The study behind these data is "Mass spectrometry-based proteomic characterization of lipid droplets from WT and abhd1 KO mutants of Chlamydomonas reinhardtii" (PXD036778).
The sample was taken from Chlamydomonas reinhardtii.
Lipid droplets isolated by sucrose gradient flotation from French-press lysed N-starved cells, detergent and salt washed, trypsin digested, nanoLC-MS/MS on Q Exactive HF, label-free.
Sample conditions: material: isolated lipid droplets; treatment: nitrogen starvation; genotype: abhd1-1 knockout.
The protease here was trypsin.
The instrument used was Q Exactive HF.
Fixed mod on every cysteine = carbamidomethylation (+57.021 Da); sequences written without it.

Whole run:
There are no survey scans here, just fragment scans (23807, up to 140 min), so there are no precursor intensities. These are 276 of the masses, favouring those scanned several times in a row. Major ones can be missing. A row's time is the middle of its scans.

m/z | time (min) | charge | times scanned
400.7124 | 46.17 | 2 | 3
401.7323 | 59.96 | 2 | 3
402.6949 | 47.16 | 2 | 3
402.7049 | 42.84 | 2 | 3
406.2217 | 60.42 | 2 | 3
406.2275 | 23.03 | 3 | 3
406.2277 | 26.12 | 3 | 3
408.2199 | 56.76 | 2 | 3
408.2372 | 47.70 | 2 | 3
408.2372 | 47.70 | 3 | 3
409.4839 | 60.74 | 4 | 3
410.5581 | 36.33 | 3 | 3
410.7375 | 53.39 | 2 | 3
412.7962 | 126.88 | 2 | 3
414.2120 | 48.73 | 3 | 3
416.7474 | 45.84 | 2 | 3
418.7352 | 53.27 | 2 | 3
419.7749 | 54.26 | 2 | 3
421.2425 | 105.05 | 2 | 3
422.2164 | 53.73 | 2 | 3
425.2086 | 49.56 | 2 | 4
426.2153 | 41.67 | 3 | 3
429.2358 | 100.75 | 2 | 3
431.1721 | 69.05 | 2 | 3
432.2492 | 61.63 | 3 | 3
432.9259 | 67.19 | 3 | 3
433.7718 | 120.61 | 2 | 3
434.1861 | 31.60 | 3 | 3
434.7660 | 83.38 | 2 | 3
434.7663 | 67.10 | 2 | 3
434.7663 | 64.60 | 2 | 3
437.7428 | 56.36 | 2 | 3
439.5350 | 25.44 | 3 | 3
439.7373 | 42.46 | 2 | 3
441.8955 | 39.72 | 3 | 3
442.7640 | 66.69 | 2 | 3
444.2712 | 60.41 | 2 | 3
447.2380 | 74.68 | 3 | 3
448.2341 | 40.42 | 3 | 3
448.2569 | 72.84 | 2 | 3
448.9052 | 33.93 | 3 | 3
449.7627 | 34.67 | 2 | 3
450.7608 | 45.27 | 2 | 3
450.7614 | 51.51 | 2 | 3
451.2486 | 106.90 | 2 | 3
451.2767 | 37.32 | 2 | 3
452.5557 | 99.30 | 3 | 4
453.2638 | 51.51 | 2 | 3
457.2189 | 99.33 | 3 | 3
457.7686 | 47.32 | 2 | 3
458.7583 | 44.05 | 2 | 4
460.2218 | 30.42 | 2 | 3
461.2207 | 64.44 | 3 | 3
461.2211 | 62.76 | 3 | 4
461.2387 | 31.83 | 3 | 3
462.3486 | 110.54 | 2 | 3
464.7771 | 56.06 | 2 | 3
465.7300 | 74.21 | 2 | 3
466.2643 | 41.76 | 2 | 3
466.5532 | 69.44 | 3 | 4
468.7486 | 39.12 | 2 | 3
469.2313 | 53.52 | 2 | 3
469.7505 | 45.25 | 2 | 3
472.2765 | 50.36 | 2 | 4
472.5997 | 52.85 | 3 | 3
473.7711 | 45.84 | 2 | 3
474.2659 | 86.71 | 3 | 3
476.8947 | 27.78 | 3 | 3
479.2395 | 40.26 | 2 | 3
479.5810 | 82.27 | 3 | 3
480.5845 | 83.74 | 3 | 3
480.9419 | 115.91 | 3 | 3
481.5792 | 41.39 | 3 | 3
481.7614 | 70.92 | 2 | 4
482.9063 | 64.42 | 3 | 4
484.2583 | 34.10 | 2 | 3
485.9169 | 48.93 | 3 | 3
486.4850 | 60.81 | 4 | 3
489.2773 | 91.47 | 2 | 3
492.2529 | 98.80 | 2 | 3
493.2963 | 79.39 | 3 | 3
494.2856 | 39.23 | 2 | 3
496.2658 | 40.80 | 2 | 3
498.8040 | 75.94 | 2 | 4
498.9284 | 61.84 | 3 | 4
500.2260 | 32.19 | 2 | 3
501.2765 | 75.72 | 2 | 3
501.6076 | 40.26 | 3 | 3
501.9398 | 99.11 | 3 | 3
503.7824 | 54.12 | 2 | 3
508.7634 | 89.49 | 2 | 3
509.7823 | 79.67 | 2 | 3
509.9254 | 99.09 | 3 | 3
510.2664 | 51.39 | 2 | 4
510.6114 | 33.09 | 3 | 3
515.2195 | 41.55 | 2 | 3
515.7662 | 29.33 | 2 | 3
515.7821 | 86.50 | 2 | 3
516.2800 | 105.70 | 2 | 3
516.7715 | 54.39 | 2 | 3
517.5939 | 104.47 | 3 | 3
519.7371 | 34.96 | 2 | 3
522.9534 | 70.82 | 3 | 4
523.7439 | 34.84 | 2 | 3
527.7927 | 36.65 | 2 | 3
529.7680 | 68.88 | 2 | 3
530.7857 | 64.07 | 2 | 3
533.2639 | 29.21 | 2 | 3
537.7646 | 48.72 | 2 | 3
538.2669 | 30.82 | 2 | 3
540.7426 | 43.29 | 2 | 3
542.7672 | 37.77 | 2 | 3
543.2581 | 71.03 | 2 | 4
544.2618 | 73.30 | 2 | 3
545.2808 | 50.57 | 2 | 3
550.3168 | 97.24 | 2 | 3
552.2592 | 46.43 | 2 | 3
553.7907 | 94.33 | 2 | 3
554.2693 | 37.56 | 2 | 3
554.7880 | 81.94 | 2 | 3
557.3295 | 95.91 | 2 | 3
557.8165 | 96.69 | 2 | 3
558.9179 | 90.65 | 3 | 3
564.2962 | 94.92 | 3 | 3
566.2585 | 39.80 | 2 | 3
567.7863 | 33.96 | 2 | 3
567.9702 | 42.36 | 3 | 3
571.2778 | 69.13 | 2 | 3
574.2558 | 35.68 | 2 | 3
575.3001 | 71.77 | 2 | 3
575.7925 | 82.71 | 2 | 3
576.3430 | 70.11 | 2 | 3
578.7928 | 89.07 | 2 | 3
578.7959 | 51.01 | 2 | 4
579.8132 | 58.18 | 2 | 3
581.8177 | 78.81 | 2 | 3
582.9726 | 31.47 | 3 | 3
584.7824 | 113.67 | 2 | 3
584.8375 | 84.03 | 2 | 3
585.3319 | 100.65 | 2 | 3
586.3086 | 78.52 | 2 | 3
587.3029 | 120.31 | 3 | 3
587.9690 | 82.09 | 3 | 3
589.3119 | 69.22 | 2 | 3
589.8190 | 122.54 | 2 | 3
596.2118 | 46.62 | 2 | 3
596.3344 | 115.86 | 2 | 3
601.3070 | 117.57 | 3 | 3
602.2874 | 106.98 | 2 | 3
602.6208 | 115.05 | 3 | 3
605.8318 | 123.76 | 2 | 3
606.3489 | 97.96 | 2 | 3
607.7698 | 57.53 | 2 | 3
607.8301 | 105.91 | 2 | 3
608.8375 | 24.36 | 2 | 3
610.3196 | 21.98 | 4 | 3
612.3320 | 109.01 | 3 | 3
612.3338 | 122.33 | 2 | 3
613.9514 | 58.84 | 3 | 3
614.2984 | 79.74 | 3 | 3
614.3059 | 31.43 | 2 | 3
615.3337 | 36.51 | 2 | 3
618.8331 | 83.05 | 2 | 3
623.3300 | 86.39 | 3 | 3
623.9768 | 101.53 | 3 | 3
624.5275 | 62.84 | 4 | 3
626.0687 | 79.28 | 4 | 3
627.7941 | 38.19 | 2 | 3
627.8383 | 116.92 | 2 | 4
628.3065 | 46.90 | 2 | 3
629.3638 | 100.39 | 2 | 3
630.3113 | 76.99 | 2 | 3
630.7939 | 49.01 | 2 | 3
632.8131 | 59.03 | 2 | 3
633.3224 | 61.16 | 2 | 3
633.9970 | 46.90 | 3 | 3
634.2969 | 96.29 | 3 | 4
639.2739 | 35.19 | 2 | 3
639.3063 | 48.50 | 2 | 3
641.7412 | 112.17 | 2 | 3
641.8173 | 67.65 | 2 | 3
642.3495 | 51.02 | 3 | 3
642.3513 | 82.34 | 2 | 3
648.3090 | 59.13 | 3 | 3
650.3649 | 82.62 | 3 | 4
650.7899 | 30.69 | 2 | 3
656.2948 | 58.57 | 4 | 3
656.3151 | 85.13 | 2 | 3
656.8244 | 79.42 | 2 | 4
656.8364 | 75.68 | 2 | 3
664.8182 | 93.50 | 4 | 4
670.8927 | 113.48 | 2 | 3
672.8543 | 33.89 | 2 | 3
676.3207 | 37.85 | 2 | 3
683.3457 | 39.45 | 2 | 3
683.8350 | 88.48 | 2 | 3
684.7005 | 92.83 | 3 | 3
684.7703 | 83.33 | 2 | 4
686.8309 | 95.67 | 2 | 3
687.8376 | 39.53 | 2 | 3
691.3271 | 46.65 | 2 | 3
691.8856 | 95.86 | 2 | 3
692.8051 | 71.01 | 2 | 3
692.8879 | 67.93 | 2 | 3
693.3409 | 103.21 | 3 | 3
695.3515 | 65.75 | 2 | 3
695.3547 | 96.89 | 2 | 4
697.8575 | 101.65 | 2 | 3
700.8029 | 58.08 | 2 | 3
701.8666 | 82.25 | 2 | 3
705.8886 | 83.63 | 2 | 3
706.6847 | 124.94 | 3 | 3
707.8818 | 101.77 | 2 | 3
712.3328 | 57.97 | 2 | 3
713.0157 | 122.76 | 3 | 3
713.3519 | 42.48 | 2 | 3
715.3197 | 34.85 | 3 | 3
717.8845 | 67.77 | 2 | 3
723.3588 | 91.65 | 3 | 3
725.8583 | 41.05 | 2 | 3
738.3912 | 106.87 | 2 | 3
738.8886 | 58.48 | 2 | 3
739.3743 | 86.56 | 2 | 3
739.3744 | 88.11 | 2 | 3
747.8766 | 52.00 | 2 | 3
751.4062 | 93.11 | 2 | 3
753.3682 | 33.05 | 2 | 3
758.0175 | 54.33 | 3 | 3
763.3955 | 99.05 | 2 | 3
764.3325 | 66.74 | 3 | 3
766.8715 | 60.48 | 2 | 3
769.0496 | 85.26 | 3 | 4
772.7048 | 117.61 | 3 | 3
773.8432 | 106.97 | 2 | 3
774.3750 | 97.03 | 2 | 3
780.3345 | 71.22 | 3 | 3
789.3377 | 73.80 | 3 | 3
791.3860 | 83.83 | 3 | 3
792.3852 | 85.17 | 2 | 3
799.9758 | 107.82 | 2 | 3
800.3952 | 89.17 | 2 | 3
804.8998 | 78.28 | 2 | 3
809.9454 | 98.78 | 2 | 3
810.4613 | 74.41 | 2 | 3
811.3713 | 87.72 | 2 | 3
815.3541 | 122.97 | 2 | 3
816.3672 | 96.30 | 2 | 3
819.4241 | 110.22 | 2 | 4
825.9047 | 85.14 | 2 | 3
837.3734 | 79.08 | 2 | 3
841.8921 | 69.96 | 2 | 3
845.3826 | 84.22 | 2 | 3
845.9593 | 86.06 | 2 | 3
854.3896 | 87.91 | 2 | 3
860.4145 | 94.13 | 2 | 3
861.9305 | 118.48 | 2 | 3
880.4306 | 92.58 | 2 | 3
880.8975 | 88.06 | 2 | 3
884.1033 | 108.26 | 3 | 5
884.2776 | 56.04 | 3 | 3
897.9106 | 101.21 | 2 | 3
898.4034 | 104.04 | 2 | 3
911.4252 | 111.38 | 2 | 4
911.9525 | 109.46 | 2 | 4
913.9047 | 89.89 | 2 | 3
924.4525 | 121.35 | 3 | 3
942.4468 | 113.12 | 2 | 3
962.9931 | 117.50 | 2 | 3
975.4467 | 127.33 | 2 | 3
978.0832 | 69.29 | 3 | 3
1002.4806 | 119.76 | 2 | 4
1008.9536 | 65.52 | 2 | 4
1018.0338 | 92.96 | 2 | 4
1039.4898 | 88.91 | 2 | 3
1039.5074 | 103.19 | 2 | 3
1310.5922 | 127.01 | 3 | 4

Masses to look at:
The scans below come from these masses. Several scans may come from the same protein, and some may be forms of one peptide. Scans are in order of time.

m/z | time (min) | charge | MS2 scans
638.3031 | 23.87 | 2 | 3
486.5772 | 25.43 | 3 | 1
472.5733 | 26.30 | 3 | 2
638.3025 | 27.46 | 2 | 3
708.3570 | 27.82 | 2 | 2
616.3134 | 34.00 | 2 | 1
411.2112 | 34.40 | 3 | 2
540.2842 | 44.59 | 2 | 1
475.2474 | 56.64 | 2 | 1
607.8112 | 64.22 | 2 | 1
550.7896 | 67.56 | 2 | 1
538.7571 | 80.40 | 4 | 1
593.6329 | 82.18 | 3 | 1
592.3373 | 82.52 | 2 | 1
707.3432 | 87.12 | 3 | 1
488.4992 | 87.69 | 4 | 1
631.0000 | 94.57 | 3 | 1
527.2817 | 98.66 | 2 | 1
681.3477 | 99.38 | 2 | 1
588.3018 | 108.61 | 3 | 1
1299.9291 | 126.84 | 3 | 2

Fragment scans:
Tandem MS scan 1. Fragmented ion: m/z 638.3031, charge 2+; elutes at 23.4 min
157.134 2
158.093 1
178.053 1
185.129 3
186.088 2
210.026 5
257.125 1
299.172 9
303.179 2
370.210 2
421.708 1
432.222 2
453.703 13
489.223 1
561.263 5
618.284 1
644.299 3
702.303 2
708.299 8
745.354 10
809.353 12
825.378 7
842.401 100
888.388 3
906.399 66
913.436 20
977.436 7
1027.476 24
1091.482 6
Putative IDs:
1. LANAPTM[+15.9949]EEQR (99%)
Fragment matches: 157.134 (a2); 158.093 (y1-17); 185.129 (b2); 186.088 (internal-AN); 257.125 (internal-ANA); 299.172 (b3); 303.179 (y2); 370.210 (b4); 421.708 (y7-64(2+)); 432.222 (y3); 453.703 (y7(2+)); 489.223 (y8(2+)); 561.263 (y4); 644.299 (y5-64); 708.299 (y5); 809.353 (y6); 842.401 (y7-64); 888.388 (y7-18); 906.399 (y7); 913.436 (y8-64); 977.436 (y8); 1027.476 (y9-64); 1091.482 (y9)

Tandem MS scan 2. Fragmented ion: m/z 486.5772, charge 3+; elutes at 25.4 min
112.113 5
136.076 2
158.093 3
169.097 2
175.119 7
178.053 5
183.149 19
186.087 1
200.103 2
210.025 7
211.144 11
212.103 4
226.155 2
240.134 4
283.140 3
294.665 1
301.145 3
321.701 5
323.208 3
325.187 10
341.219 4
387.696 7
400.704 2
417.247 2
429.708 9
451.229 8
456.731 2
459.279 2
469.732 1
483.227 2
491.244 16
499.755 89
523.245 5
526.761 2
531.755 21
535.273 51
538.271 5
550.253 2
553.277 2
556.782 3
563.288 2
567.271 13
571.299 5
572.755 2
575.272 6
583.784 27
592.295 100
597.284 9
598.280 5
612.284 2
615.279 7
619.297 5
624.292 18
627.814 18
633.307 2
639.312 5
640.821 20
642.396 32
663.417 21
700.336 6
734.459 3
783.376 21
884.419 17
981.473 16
Putative IDs:
1. [+26.0157]-LANAPTM[+15.9949]EEQRR (85%)
Fragment matches: 112.113 (a1); 158.093 (y1-17); 175.119 (y1); 183.149 (a2); 211.144 (b2); 294.665 (y4(2+)); 325.187 (b3); 451.229 (y7-64(2+)); 459.279 (y3); 483.227 (y7(2+)); 499.755 (y8-64(2+)); 523.245 (y8-17(2+)); 531.755 (y8(2+)); 535.273 (y9-64(2+)); 567.271 (y9(2+)); 571.299 (y4-17); 592.295 (y10-64(2+)); 624.292 (y10(2+)); 633.307 (b11-18(2+)); 700.336 (y5-17)

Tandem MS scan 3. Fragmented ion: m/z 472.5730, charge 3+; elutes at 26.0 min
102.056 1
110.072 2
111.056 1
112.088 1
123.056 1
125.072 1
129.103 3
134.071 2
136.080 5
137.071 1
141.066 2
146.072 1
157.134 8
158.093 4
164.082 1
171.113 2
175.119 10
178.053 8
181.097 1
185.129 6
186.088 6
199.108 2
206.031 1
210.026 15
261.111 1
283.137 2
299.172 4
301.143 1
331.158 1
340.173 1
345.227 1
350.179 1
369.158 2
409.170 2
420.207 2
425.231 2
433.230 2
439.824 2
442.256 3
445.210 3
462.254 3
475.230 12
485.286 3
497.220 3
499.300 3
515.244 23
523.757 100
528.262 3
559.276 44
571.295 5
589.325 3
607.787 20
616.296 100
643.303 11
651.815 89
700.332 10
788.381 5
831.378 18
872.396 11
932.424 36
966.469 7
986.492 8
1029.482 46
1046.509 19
Against scan 1, the neutral mass is about 140.11 Da heavier. Shared peaks include that scan's b2 and b3. Shifted by that mass, divided by the ion's charge: scan 1's y7 to 1046.509 (y8 here), y7(2+) to 523.757 (y8(2+) here), y8(2+) to 559.276 (y9(2+) here).
Putative IDs:
1. LANAPTMEEQRR (99%)
Fragment matches: 102.056 (imm E); 112.088 (imm R-17); 157.134 (a2); 158.093 (y1-17); 171.113 (internal-PT-28); 175.119 (y1); 181.097 (internal-PT-18); 185.129 (b2); 186.088 (internal-AN); 199.108 (internal-PT); 299.172 (b3); 350.179 (y5-18(2+)); 442.256 (y3-17); 475.230 (y7(2+)); 515.244 (y8-17(2+)); 523.757 (y8(2+)); 559.276 (y9(2+)); 571.295 (y4-17); 607.787 (y10-17(2+)); 616.296 (y10(2+)); 643.303 (y11-17(2+)); 651.815 (y11(2+)); 700.332 (y5-17); 831.378 (y6-17); 932.424 (y7-17); 1029.482 (y8-17); 1046.509 (y8)

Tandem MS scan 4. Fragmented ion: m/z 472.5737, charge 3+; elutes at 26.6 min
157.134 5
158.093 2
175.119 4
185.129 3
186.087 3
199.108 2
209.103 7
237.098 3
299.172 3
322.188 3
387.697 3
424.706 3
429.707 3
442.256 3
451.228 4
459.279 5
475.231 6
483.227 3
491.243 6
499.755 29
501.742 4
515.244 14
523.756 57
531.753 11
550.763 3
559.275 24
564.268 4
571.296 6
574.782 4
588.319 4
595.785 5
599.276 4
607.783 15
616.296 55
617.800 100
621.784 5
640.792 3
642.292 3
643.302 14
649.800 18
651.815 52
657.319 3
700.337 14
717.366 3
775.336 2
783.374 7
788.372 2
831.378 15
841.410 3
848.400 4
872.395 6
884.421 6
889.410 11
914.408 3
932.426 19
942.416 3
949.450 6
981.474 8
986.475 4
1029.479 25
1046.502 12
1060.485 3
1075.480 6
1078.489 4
The same precursor as scan 3. The peaks in common include scan 3's b3, y1, y7(2+), y8, y8(2+), y9(2+), y10(2+) and y11(2+).
Putative IDs:
1. LANAPTMEEQRR (99%)
Fragment matches: 157.134 (a2); 158.093 (y1-17); 175.119 (y1); 185.129 (b2); 186.087 (internal-AN); 199.108 (internal-PT); 299.172 (b3); 424.706 (y6(2+)); 442.256 (y3-17); 459.279 (y3); 475.231 (y7(2+)); 515.244 (y8-17(2+)); 523.756 (y8(2+)); 550.763 (y9-17(2+)); 559.275 (y9(2+)); 571.296 (y4-17); 588.319 (y4); 607.783 (y10-17(2+)); 616.296 (y10(2+)); 643.302 (y11-17(2+)); 651.815 (y11(2+)); 700.337 (y5-17); 717.366 (y5); 831.378 (y6-17); 848.400 (y6); 932.426 (y7-17); 949.450 (y7); 1029.479 (y8-17); 1046.502 (y8)

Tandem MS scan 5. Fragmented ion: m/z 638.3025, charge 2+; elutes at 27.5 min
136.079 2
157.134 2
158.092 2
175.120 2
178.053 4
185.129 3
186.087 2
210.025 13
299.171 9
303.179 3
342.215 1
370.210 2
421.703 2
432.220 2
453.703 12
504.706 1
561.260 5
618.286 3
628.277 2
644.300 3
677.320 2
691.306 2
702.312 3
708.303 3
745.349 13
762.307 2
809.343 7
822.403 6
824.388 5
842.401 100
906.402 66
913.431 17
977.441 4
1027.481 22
Same precursor as scan 1, but 4 min later. Shared peaks include that scan's y2, y3, y4, y5, y6, y7, y7(2+) and y8.
Putative IDs:
1. LANAPTM[+15.9949]EEQR (99%)
Fragment matches: 157.134 (a2); 158.092 (y1-17); 175.120 (y1); 185.129 (b2); 299.171 (b3); 303.179 (y2); 342.215 (a4); 370.210 (b4); 421.703 (y7-64(2+)); 432.220 (y3); 453.703 (y7(2+)); 561.260 (y4); 644.300 (y5-64); 708.303 (y5); 745.349 (y6-64); 809.343 (y6); 842.401 (y7-64); 906.402 (y7); 977.441 (y8); 1027.481 (y9-64)

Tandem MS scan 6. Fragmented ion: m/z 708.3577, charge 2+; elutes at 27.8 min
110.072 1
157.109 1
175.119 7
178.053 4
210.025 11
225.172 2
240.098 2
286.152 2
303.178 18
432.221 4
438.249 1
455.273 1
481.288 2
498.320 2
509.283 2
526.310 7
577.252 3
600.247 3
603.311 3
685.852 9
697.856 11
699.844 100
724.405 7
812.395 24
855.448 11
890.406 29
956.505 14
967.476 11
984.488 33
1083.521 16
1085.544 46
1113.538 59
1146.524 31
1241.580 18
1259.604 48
Against scan 5, the neutral mass is about 140.11 Da heavier. The peaks in common include that scan's y1, y2 and y3.
Putative IDs:
1. RLANAPTMEEQR (99%)
Fragment matches: 157.109 (y1-18); 175.119 (y1); 286.152 (y2-17); 303.178 (y2); 432.221 (y3); 438.249 (b4-17); 455.273 (b4); 509.283 (b5-17); 526.310 (b5); 699.844 (p-17(2+)); 724.405 (b7); 855.448 (b8); 890.406 (y7); 956.505 (a9); 967.476 (b9-17); 984.488 (b9); 1085.544 (a10); 1113.538 (b10); 1146.524 (y10); 1259.604 (y11)

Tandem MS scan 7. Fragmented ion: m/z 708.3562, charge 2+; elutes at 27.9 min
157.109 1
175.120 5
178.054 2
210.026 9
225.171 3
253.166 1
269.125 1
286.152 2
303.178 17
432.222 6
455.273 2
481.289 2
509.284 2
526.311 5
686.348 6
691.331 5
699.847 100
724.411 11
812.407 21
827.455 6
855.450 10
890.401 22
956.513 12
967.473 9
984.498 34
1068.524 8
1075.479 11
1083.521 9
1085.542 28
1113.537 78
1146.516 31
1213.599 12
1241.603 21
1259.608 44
The same precursor as scan 6 and at about the same time. The peaks in common include that scan's b9, b10, y1, y2, y3, y7, y10 and y11.
Putative IDs:
1. RLANAPTMEEQR (99%)
Fragment matches: 157.109 (y1-18); 175.120 (y1); 253.166 (b2-17); 286.152 (y2-17); 303.178 (y2); 432.222 (y3); 455.273 (b4); 509.284 (b5-17); 526.311 (b5); 699.847 (p-17(2+)); 724.411 (b7); 827.455 (a8); 855.450 (b8); 890.401 (y7); 967.473 (b9-17); 984.498 (b9); 1075.479 (y9); 1085.542 (a10); 1113.537 (b10); 1146.516 (y10); 1213.599 (a11); 1241.603 (b11); 1259.608 (y11)

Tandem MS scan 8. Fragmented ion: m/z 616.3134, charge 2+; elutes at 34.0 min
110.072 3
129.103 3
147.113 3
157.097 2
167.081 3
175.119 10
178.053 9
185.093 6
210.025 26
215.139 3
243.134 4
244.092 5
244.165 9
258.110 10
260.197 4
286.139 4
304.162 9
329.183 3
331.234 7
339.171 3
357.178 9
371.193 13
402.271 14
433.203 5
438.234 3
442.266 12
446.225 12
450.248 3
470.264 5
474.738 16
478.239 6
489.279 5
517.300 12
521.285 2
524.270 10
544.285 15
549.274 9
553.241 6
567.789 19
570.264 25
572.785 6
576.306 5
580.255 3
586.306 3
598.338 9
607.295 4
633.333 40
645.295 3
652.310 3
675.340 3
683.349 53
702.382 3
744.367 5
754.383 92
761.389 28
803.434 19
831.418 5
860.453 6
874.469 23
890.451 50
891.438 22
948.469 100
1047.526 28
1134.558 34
Putative IDs:
1. PSVGHALHEER (99%)
Fragment matches: 110.072 (imm H); 157.097 (a2); 167.081 (b2-18); 175.119 (y1); 185.093 (b2); 304.162 (y2); 433.203 (y3); 446.225 (y7(2+)); 450.248 (a5); 474.738 (y8(2+)); 478.239 (b5); 521.285 (a6); 524.270 (y9(2+)); 549.274 (b6); 553.241 (y4-17); 567.789 (y10(2+)); 570.264 (y4); 607.295 (p-18(2+)); 683.349 (y5); 754.383 (y6); 891.438 (y7); 948.469 (y8); 1047.526 (y9); 1134.558 (y10)

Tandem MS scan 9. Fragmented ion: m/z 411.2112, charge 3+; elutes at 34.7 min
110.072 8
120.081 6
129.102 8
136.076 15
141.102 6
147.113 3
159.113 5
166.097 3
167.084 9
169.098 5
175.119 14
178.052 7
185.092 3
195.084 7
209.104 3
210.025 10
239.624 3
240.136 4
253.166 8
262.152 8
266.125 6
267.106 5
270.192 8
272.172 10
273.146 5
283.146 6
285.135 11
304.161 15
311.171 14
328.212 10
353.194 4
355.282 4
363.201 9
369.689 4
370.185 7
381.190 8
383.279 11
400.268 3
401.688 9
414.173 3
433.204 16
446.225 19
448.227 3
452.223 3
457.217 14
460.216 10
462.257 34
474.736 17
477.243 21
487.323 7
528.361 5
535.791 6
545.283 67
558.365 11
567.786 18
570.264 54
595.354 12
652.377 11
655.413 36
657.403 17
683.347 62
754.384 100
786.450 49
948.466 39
The same neutral mass as scan 8, at another charge. The peaks in common include that scan's y3, y4, y5, y6, y7(2+), y8, y8(2+) and y10(2+).
Putative IDs:
1. PSVGHALHEER (99%)
Fragment matches: 110.072 (imm H); 167.084 (b2-18); 175.119 (y1); 185.092 (b2); 209.104 (internal-HA); 239.624 (b5(2+)); 266.125 (internal-GHA); 267.106 (internal-HE); 304.161 (y2); 381.190 (internal-SVGH); 433.204 (y3); 446.225 (y7(2+)); 474.736 (y8(2+)); 567.786 (y10(2+)); 570.264 (y4); 683.347 (y5); 754.384 (y6); 948.466 (y8)

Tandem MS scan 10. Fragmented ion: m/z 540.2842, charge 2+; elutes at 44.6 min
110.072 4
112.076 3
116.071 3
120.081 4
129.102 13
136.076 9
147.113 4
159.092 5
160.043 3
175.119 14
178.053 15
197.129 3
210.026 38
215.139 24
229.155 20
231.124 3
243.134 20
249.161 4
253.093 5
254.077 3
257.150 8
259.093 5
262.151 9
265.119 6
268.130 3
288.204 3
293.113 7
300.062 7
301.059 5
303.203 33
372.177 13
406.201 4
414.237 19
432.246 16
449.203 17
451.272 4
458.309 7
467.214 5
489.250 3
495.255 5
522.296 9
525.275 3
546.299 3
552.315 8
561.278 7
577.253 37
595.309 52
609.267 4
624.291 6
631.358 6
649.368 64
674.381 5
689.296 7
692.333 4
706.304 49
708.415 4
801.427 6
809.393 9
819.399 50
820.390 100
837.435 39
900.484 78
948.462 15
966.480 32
Putative IDs:
1. IEELYEK[+27.9949]K (90%)
Fragment matches: 129.102 (y1-18); 136.076 (imm Y); 147.113 (y1); 215.139 (a2); 243.134 (b2); 303.203 (y2); 372.177 (b3); 414.237 (y3-18); 432.246 (y3); 449.203 (internal-YEK[+27.9949]); 595.309 (y4); 837.435 (y6); 948.462 (y7-18); 966.480 (y7)

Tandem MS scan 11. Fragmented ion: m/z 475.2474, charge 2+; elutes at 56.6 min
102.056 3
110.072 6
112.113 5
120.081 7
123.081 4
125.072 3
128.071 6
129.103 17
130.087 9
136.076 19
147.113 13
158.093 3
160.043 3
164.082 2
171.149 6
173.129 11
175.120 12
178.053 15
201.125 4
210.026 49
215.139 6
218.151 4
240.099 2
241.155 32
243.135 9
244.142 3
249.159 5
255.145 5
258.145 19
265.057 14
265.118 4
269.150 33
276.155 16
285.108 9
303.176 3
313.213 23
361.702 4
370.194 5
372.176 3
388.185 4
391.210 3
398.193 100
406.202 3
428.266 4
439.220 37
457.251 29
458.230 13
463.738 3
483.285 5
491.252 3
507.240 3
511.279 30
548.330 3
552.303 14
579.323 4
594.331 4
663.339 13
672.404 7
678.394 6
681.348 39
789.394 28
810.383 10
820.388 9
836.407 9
Putative IDs:
1. [+26.0157]-IEELYEK (90%)
Fragment matches: 102.056 (imm E); 112.113 (a1); 129.103 (y1-18); 130.087 (y1-17); 136.076 (imm Y); 147.113 (y1); 215.139 (internal-EL-28); 241.155 (a2); 243.135 (internal-EL); 258.145 (y2-18); 269.150 (b2); 276.155 (y2); 370.194 (a3); 372.176 (internal-EEL); 398.193 (b3); 439.220 (y3); 483.285 (a4); 511.279 (b4); 552.303 (y4); 663.339 (y5-18); 681.348 (y5); 810.383 (y6)

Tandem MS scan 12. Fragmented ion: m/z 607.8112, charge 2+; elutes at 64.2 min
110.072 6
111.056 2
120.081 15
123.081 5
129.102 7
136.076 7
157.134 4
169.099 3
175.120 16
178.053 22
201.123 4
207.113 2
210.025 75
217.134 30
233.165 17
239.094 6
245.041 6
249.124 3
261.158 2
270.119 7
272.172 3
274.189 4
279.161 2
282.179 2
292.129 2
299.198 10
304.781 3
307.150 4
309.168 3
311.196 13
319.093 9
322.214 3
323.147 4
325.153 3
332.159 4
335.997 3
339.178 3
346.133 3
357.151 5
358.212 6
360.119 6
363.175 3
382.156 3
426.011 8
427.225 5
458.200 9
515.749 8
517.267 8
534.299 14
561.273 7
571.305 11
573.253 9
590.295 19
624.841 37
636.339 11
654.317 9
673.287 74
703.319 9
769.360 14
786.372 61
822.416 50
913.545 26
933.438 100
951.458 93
Putative IDs:
1. LAPFLSQTSHN (99%)
Fragment matches: 110.072 (imm H); 120.081 (imm F); 157.134 (a2); 270.119 (y2); 282.179 (b3); 357.151 (y3); 358.212 (internal-PFL); 458.200 (y4); 515.749 (y9(2+)); 673.287 (y6); 786.372 (y7); 933.438 (y8)

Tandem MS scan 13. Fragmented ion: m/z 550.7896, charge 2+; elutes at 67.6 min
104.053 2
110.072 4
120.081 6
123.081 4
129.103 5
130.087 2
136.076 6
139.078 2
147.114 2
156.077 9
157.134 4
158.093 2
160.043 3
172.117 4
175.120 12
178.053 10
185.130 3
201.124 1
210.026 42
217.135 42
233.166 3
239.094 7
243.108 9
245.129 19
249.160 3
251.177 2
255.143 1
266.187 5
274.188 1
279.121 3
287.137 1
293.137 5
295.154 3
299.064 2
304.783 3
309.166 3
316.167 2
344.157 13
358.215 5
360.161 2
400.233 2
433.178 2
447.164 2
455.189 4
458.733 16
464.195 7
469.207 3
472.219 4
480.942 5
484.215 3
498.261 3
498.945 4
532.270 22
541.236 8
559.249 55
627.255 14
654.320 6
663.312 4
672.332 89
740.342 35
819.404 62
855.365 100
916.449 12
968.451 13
Compared with scan 12, this peptide measures about 114.04 Da lighter. Shifted by that mass: that scan's y2 to 156.077 (y1 here), y3 to 243.108 (y2 here), y4 to 344.157 (y3 here), y6 to 559.249 (y5 here), y7 to 672.332 (y6 here).
Putative IDs:
1. LAPFLSQTSH (99%)
Fragment matches: 110.072 (imm H); 120.081 (imm F); 156.077 (y1); 157.134 (a2); 185.130 (b2); 201.124 (internal-LS); 217.135 (internal-PF-28); 243.108 (y2); 245.129 (internal-PF); 316.167 (internal-APF); 344.157 (y3); 358.215 (internal-PFL); 455.189 (y4-17); 458.733 (y8(2+)); 472.219 (y4); 541.236 (y5-18); 559.249 (y5); 654.320 (y6-18); 672.332 (y6); 819.404 (y7); 916.449 (y8)

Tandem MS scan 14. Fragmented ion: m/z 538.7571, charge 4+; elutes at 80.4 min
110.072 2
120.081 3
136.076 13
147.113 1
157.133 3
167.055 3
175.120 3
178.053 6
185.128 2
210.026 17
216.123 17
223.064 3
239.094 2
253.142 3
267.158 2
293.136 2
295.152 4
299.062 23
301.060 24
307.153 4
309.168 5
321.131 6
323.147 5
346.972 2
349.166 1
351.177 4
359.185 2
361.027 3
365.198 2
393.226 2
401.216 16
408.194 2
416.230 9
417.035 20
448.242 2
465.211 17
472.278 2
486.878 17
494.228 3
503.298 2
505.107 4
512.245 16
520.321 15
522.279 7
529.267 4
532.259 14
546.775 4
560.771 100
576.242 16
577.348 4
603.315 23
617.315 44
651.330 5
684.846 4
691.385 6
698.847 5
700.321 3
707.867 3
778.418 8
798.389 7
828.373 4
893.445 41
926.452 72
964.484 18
Putative IDs:
1. RLW[+31.9898]YFQHGLYYQGGM[+15.9949]GK (85%)
Fragment matches: 110.072 (imm H); 120.081 (imm F); 136.076 (imm Y); 147.113 (y1); 323.147 (internal-QHG); 401.216 (y5-64); 408.194 (y4); 465.211 (y5); 532.259 (b7(2+)); 560.771 (b8(2+)); 576.242 (y6-17); 617.315 (b9(2+)); 651.330 (b4); 698.847 (b10(2+)); 798.389 (b5); 926.452 (b6)

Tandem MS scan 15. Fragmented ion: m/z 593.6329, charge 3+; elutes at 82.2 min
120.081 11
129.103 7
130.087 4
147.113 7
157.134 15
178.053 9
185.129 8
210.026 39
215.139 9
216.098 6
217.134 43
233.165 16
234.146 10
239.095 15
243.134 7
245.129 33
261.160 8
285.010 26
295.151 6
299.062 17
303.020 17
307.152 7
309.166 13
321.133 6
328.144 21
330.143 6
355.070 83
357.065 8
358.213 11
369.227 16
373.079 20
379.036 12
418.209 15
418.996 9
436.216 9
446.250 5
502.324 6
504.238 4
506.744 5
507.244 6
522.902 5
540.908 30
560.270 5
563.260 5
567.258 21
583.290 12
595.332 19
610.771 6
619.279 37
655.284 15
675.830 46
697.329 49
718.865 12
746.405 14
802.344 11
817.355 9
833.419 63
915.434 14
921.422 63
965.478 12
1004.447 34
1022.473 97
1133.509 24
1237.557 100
Against scan 12, this peptide measures about 564.27 Da heavier. Moved by the same mass: scan 12's y3 to 921.422 (y7 here), y4 to 1022.473 (y8 here), y6 to 1237.557 (y10 here).
Putative IDs:
1. LAPFLSQTSHNFW[+15.9949]SK (90%)
Fragment matches: 120.081 (imm F); 129.103 (y1-18); 130.087 (y1-17); 147.113 (y1); 157.134 (a2); 185.129 (b2); 216.098 (internal-SQ); 217.134 (internal-PF-28); 233.165 (internal-FL-28); 234.146 (y2); 245.129 (internal-PF); 261.160 (internal-FL); 358.213 (internal-PFL); 418.209 (y3-18); 436.216 (y3); 567.258 (y9-17(2+)); 583.290 (y4); 610.771 (y10-17(2+)); 619.279 (y10(2+)); 675.830 (y11(2+)); 697.329 (y5); 817.355 (y6-17); 833.419 (y14(2+)); 921.422 (y7); 1004.447 (y8-18); 1022.473 (y8); 1133.509 (y9-17); 1237.557 (y10)

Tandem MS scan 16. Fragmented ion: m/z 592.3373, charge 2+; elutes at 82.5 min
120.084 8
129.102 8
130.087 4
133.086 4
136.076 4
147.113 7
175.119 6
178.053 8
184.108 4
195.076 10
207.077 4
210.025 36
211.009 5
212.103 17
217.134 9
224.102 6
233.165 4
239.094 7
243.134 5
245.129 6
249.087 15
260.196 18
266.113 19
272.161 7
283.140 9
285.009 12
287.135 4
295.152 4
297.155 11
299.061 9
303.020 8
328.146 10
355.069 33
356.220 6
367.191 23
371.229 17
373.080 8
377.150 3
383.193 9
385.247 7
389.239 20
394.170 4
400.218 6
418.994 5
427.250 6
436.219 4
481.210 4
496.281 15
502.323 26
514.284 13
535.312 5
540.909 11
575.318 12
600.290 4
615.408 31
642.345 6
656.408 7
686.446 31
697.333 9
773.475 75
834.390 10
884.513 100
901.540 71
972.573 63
Putative IDs:
1. NPAQSALLELK (99%)
Fragment matches: 129.102 (y1-18); 130.087 (y1-17); 147.113 (y1); 184.108 (a2); 195.076 (b2-17); 212.103 (b2); 243.134 (internal-LE); 260.196 (y2); 266.113 (b3-17); 272.161 (internal-SAL); 283.140 (b3); 287.135 (internal-AQS); 297.155 (internal-PAQ); 356.220 (internal-LLE); 371.229 (y3-18); 385.247 (internal-SALL); 389.239 (y3); 394.170 (b4-17); 400.218 (internal-QSAL); 502.323 (y4); 535.312 (y10(2+)); 615.408 (y5); 686.446 (y6); 773.475 (y7); 884.513 (y8-17); 901.540 (y8); 972.573 (y9)

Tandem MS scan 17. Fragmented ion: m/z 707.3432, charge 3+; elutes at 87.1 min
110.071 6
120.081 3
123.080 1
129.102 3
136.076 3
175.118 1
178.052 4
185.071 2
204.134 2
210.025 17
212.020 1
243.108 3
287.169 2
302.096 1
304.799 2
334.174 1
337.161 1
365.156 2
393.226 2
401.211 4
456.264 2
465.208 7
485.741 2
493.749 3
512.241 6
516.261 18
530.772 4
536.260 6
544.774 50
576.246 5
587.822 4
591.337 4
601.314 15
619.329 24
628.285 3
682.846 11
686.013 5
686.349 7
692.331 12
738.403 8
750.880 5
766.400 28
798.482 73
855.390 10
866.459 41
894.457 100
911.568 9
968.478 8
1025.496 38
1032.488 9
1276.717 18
Against scan 14, the neutral mass is about 31.99 Da lighter. Recurring here: that scan's y5. Shifted by that mass, divided by the ion's charge: that scan's b4 to 619.329, b5 to 766.400, b6 to 894.457, b7(2+) to 516.261, b8(2+) to 544.774.
Putative IDs:
1. RLWYFQHGLYYQGGM[+15.9949]GK (99%)
Fragment matches: 110.071 (imm H); 120.081 (imm F); 129.102 (y1-18); 136.076 (imm Y); 204.134 (y2); 243.108 (internal-QGG); 287.169 (y3-64); 334.174 (internal-GLY); 401.211 (y5-64); 456.264 (b3); 465.208 (y5); 516.261 (b7(2+)); 536.260 (b8-17(2+)); 544.774 (b8(2+)); 576.246 (y6-17); 591.337 (a4); 601.314 (b9(2+)); 619.329 (b4); 682.846 (b10(2+)); 692.331 (y7-64); 738.403 (a5); 766.400 (b5); 855.390 (y8-64); 866.459 (a6); 894.457 (b6); 968.478 (y9-64); 1025.496 (y10-64); 1032.488 (y9)

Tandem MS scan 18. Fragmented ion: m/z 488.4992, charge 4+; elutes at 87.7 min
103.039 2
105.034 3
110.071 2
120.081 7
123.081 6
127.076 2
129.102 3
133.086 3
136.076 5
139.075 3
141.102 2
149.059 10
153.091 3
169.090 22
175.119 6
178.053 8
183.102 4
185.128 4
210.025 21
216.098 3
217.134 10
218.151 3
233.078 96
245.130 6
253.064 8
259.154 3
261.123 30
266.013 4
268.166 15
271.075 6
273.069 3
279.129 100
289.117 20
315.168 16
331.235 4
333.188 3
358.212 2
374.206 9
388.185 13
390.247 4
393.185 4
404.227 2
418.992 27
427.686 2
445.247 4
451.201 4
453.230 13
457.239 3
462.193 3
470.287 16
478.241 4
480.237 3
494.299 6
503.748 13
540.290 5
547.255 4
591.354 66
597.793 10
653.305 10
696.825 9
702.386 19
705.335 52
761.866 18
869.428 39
Compared with scan 15, the neutral mass is about 172.09 Da heavier. Recurring here: scan 15's b2. Moved by the same mass, divided by the ion's charge: that scan's y5 to 869.428 (y6 here), y10(2+) to 705.335 (y11(2+) here), y11(2+) to 761.866 (y12(2+) here).
Putative IDs:
1. LAPFLSQTSHNFW[+31.9898]SKR (85%)
Fragment matches: 110.071 (imm H); 120.081 (imm F); 175.119 (y1); 185.128 (b2); 358.212 (internal-PFL); 390.247 (y3); 445.247 (internal-PFLS); 503.748 (y7(2+)); 547.255 (y8(2+)); 597.793 (y9(2+)); 653.305 (y10-17(2+)); 696.825 (y11-17(2+)); 705.335 (y11(2+)); 761.866 (y12(2+)); 869.428 (y6)

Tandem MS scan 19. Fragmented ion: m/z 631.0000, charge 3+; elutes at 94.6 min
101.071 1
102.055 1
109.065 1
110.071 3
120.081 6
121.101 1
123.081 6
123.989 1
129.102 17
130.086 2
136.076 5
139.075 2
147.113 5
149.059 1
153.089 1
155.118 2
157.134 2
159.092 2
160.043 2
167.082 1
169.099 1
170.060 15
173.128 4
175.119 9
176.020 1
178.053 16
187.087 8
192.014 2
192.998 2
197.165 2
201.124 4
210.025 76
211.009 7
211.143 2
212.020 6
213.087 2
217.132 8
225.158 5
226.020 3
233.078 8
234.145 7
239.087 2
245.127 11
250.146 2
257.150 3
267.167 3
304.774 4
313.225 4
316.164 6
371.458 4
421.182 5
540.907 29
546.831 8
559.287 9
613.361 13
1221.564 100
Putative IDs:
1. KLAPFLSQTSHNFWSK (90%)
Fragment matches: 101.071 (imm Q); 110.071 (imm H); 120.081 (imm F); 129.102 (y1-18); 130.086 (y1-17); 147.113 (y1); 159.092 (imm W); 225.158 (b2-17); 234.145 (y2); 313.225 (b3); 316.164 (internal-APF); 1221.564 (y10)

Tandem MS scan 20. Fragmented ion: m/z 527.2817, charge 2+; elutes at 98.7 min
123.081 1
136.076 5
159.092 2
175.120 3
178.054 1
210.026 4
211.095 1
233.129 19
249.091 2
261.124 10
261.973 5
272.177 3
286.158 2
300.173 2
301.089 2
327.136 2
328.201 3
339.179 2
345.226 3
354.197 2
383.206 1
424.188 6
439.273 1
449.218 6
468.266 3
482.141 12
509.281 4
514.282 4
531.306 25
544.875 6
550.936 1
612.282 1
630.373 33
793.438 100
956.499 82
Putative IDs:
1. PYYVWIGR (99%)
Fragment matches: 136.076 (imm Y); 159.092 (imm W); 175.120 (y1); 233.129 (a2); 261.124 (b2); 272.177 (internal-WI-28); 286.158 (internal-VW); 300.173 (internal-WI); 327.136 (internal-YY); 328.201 (y3-17); 345.226 (y3); 424.188 (b3); 449.218 (internal-YVW); 514.282 (y4-17); 531.306 (y4); 612.282 (internal-YYVW); 630.373 (y5); 793.438 (y6); 956.499 (y7)

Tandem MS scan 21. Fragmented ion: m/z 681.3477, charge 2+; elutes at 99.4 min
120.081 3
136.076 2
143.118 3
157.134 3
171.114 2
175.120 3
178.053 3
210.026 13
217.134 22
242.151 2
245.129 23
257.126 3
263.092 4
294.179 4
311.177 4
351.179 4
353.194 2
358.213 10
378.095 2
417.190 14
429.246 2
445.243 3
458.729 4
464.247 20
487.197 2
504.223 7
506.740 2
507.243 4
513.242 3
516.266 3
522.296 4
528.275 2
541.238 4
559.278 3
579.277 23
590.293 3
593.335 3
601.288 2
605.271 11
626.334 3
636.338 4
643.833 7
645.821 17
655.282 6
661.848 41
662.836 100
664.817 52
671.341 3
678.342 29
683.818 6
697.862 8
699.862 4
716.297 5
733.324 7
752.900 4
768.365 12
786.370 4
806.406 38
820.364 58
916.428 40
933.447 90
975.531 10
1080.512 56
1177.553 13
Against scan 12, the neutral mass is about 147.07 Da heavier. Shifted by that mass: scan 12's b3 to 429.246 (b4 here), y2 to 417.190 (y3 here), y3 to 504.223 (y4 here), y4 to 605.271 (y5 here), y6 to 820.364 (y7 here).
Putative IDs:
1. LAPFLSQTSHNF (99%)
Fragment matches: 120.081 (imm F); 157.134 (a2); 358.213 (internal-PFL); 417.190 (y3); 429.246 (b4); 445.243 (internal-PFLS); 487.197 (y4-17); 504.223 (y4); 590.293 (b11-17(2+)); 605.271 (y5); 716.297 (y6-17); 733.324 (y6); 820.364 (y7); 916.428 (y8-17); 933.447 (y8); 1080.512 (y9); 1177.553 (y10)

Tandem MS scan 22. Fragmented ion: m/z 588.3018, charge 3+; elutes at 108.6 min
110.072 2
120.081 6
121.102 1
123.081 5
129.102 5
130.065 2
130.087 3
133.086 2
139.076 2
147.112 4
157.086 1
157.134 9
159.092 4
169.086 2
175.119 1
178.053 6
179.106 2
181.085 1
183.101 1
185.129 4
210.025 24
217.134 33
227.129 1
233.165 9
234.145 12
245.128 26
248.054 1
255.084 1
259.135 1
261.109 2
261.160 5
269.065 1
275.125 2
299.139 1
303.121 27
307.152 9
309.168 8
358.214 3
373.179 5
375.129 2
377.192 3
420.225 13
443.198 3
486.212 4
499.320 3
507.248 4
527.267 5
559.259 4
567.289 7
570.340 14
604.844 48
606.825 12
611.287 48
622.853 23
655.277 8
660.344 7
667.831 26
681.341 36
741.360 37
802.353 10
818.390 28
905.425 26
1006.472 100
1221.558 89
Against scan 15, the neutral mass is about 15.99 Da lighter. Shared peaks include that scan's b2, y1 and y2. Shifted by that mass: scan 15's y3 to 420.225, y4 to 567.289, y5 to 681.341, y7 to 905.425, y8 to 1006.472.
Putative IDs:
1. LAPFLSQTSHNFWSK (99%)
Fragment matches: 110.072 (imm H); 120.081 (imm F); 129.102 (y1-18); 130.087 (y1-17); 147.112 (y1); 157.134 (a2); 159.092 (imm W); 185.129 (b2); 217.134 (internal-PF-28); 233.165 (internal-FL-28); 234.145 (y2); 245.128 (internal-PF); 261.160 (internal-FL); 358.214 (internal-PFL); 420.225 (y3); 486.212 (internal-SHNF); 559.259 (y9-17(2+)); 567.289 (y4); 611.287 (y10(2+)); 667.831 (y11(2+)); 681.341 (y5); 741.360 (y12(2+)); 818.390 (y6); 905.425 (y7); 1006.472 (y8); 1221.558 (y10)

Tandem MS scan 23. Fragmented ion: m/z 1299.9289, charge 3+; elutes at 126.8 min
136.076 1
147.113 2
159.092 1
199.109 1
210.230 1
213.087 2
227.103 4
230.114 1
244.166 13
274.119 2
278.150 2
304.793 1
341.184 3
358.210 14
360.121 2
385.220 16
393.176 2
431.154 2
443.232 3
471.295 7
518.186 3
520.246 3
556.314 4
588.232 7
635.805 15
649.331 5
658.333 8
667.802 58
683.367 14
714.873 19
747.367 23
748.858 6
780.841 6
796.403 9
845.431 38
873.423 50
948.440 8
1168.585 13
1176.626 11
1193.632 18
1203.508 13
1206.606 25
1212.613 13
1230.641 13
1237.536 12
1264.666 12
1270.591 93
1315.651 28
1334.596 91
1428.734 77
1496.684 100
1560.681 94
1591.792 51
Putative IDs:
1. VERPPM[+15.9949]FPPTFLYTQSWEDPEPDMEVM[+31.9898]EINPK (25%)
2. VERPPM[+15.9949]FPPTFLYTQSWEDPEPDM[+31.9898]EVMEINPK (15%)
Fragment matches (top candidate): 136.076 (imm Y); 147.113 (y1); 159.092 (imm W); 199.109 (internal-PT); 213.087 (internal-DP); 227.103 (internal-PE); 230.114 (internal-TQ); 244.166 (y2); 274.119 (internal-SW); 341.184 (y3-17); 358.210 (y3); 385.220 (b3); 393.176 (internal-YTQ); 431.154 (internal-WED); 443.232 (internal-FPPT); 471.295 (y4); 518.186 (internal-SWED); 556.314 (internal-PPTFL); 649.331 (b11-18(2+)); 658.333 (b11(2+)); 667.802 (y11(2+)); 714.873 (b12(2+)); 780.841 (y13(2+)); 796.403 (b13(2+)); 845.431 (a7); 873.423 (b7); 1168.585 (b10); 1237.536 (y10); 1315.651 (b11); 1334.596 (y11); 1428.734 (b12); 1560.681 (y13); 1591.792 (b13)

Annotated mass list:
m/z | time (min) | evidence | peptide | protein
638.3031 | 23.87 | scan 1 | LANAPTM[+15.9949]EEQR | BTA1
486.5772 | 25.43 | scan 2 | [+26.0157]-LANAPTM[+15.9949]EEQRR | BTA1
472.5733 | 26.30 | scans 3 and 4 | LANAPTMEEQRR | BTA1
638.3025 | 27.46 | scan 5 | LANAPTM[+15.9949]EEQR | BTA1
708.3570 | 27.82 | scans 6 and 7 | RLANAPTMEEQR | BTA1
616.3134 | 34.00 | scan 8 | PSVGHALHEER | BTA1
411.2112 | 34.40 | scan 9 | PSVGHALHEER | BTA1
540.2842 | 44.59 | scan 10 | IEELYEK[+27.9949]K | BTA1
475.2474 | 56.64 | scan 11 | [+26.0157]-IEELYEK | BTA1
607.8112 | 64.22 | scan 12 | LAPFLSQTSHN | BTA1
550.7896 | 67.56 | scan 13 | LAPFLSQTSH | BTA1
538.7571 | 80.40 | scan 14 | RLW[+31.9898]YFQHGLYYQGGM[+15.9949]GK | BTA1
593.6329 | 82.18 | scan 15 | LAPFLSQTSHNFW[+15.9949]SK | BTA1
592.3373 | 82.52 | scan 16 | NPAQSALLELK | BTA1
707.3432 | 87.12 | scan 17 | RLWYFQHGLYYQGGM[+15.9949]GK | BTA1
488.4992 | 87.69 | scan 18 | LAPFLSQTSHNFW[+31.9898]SKR | BTA1
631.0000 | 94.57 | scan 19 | KLAPFLSQTSHNFWSK | BTA1
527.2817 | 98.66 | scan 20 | PYYVWIGR | BTA1
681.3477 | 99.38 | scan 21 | LAPFLSQTSHNF | BTA1
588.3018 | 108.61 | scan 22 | LAPFLSQTSHNFWSK | BTA1
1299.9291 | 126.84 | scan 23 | VERPPM[+15.9949]FPPTFLYTQSWEDPEPDMEVM[+31.9898]EINPK (only a guess) | BTA1, if the peptide is right

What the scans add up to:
- Scans 1, 2, 3, 4, 5, 6, 7, 8, 9, 10, 11, 12, 13, 14, 15, 16, 17, 18, 19, 20, 21 and 22: 15 peptides of Betaine lipid synthase (BTA1, Q6DN05). These scans cover residues 262-269, 271-281, 343-353, 377-416 and 436-448 of its 666 residues. Scan 23 may belong here too.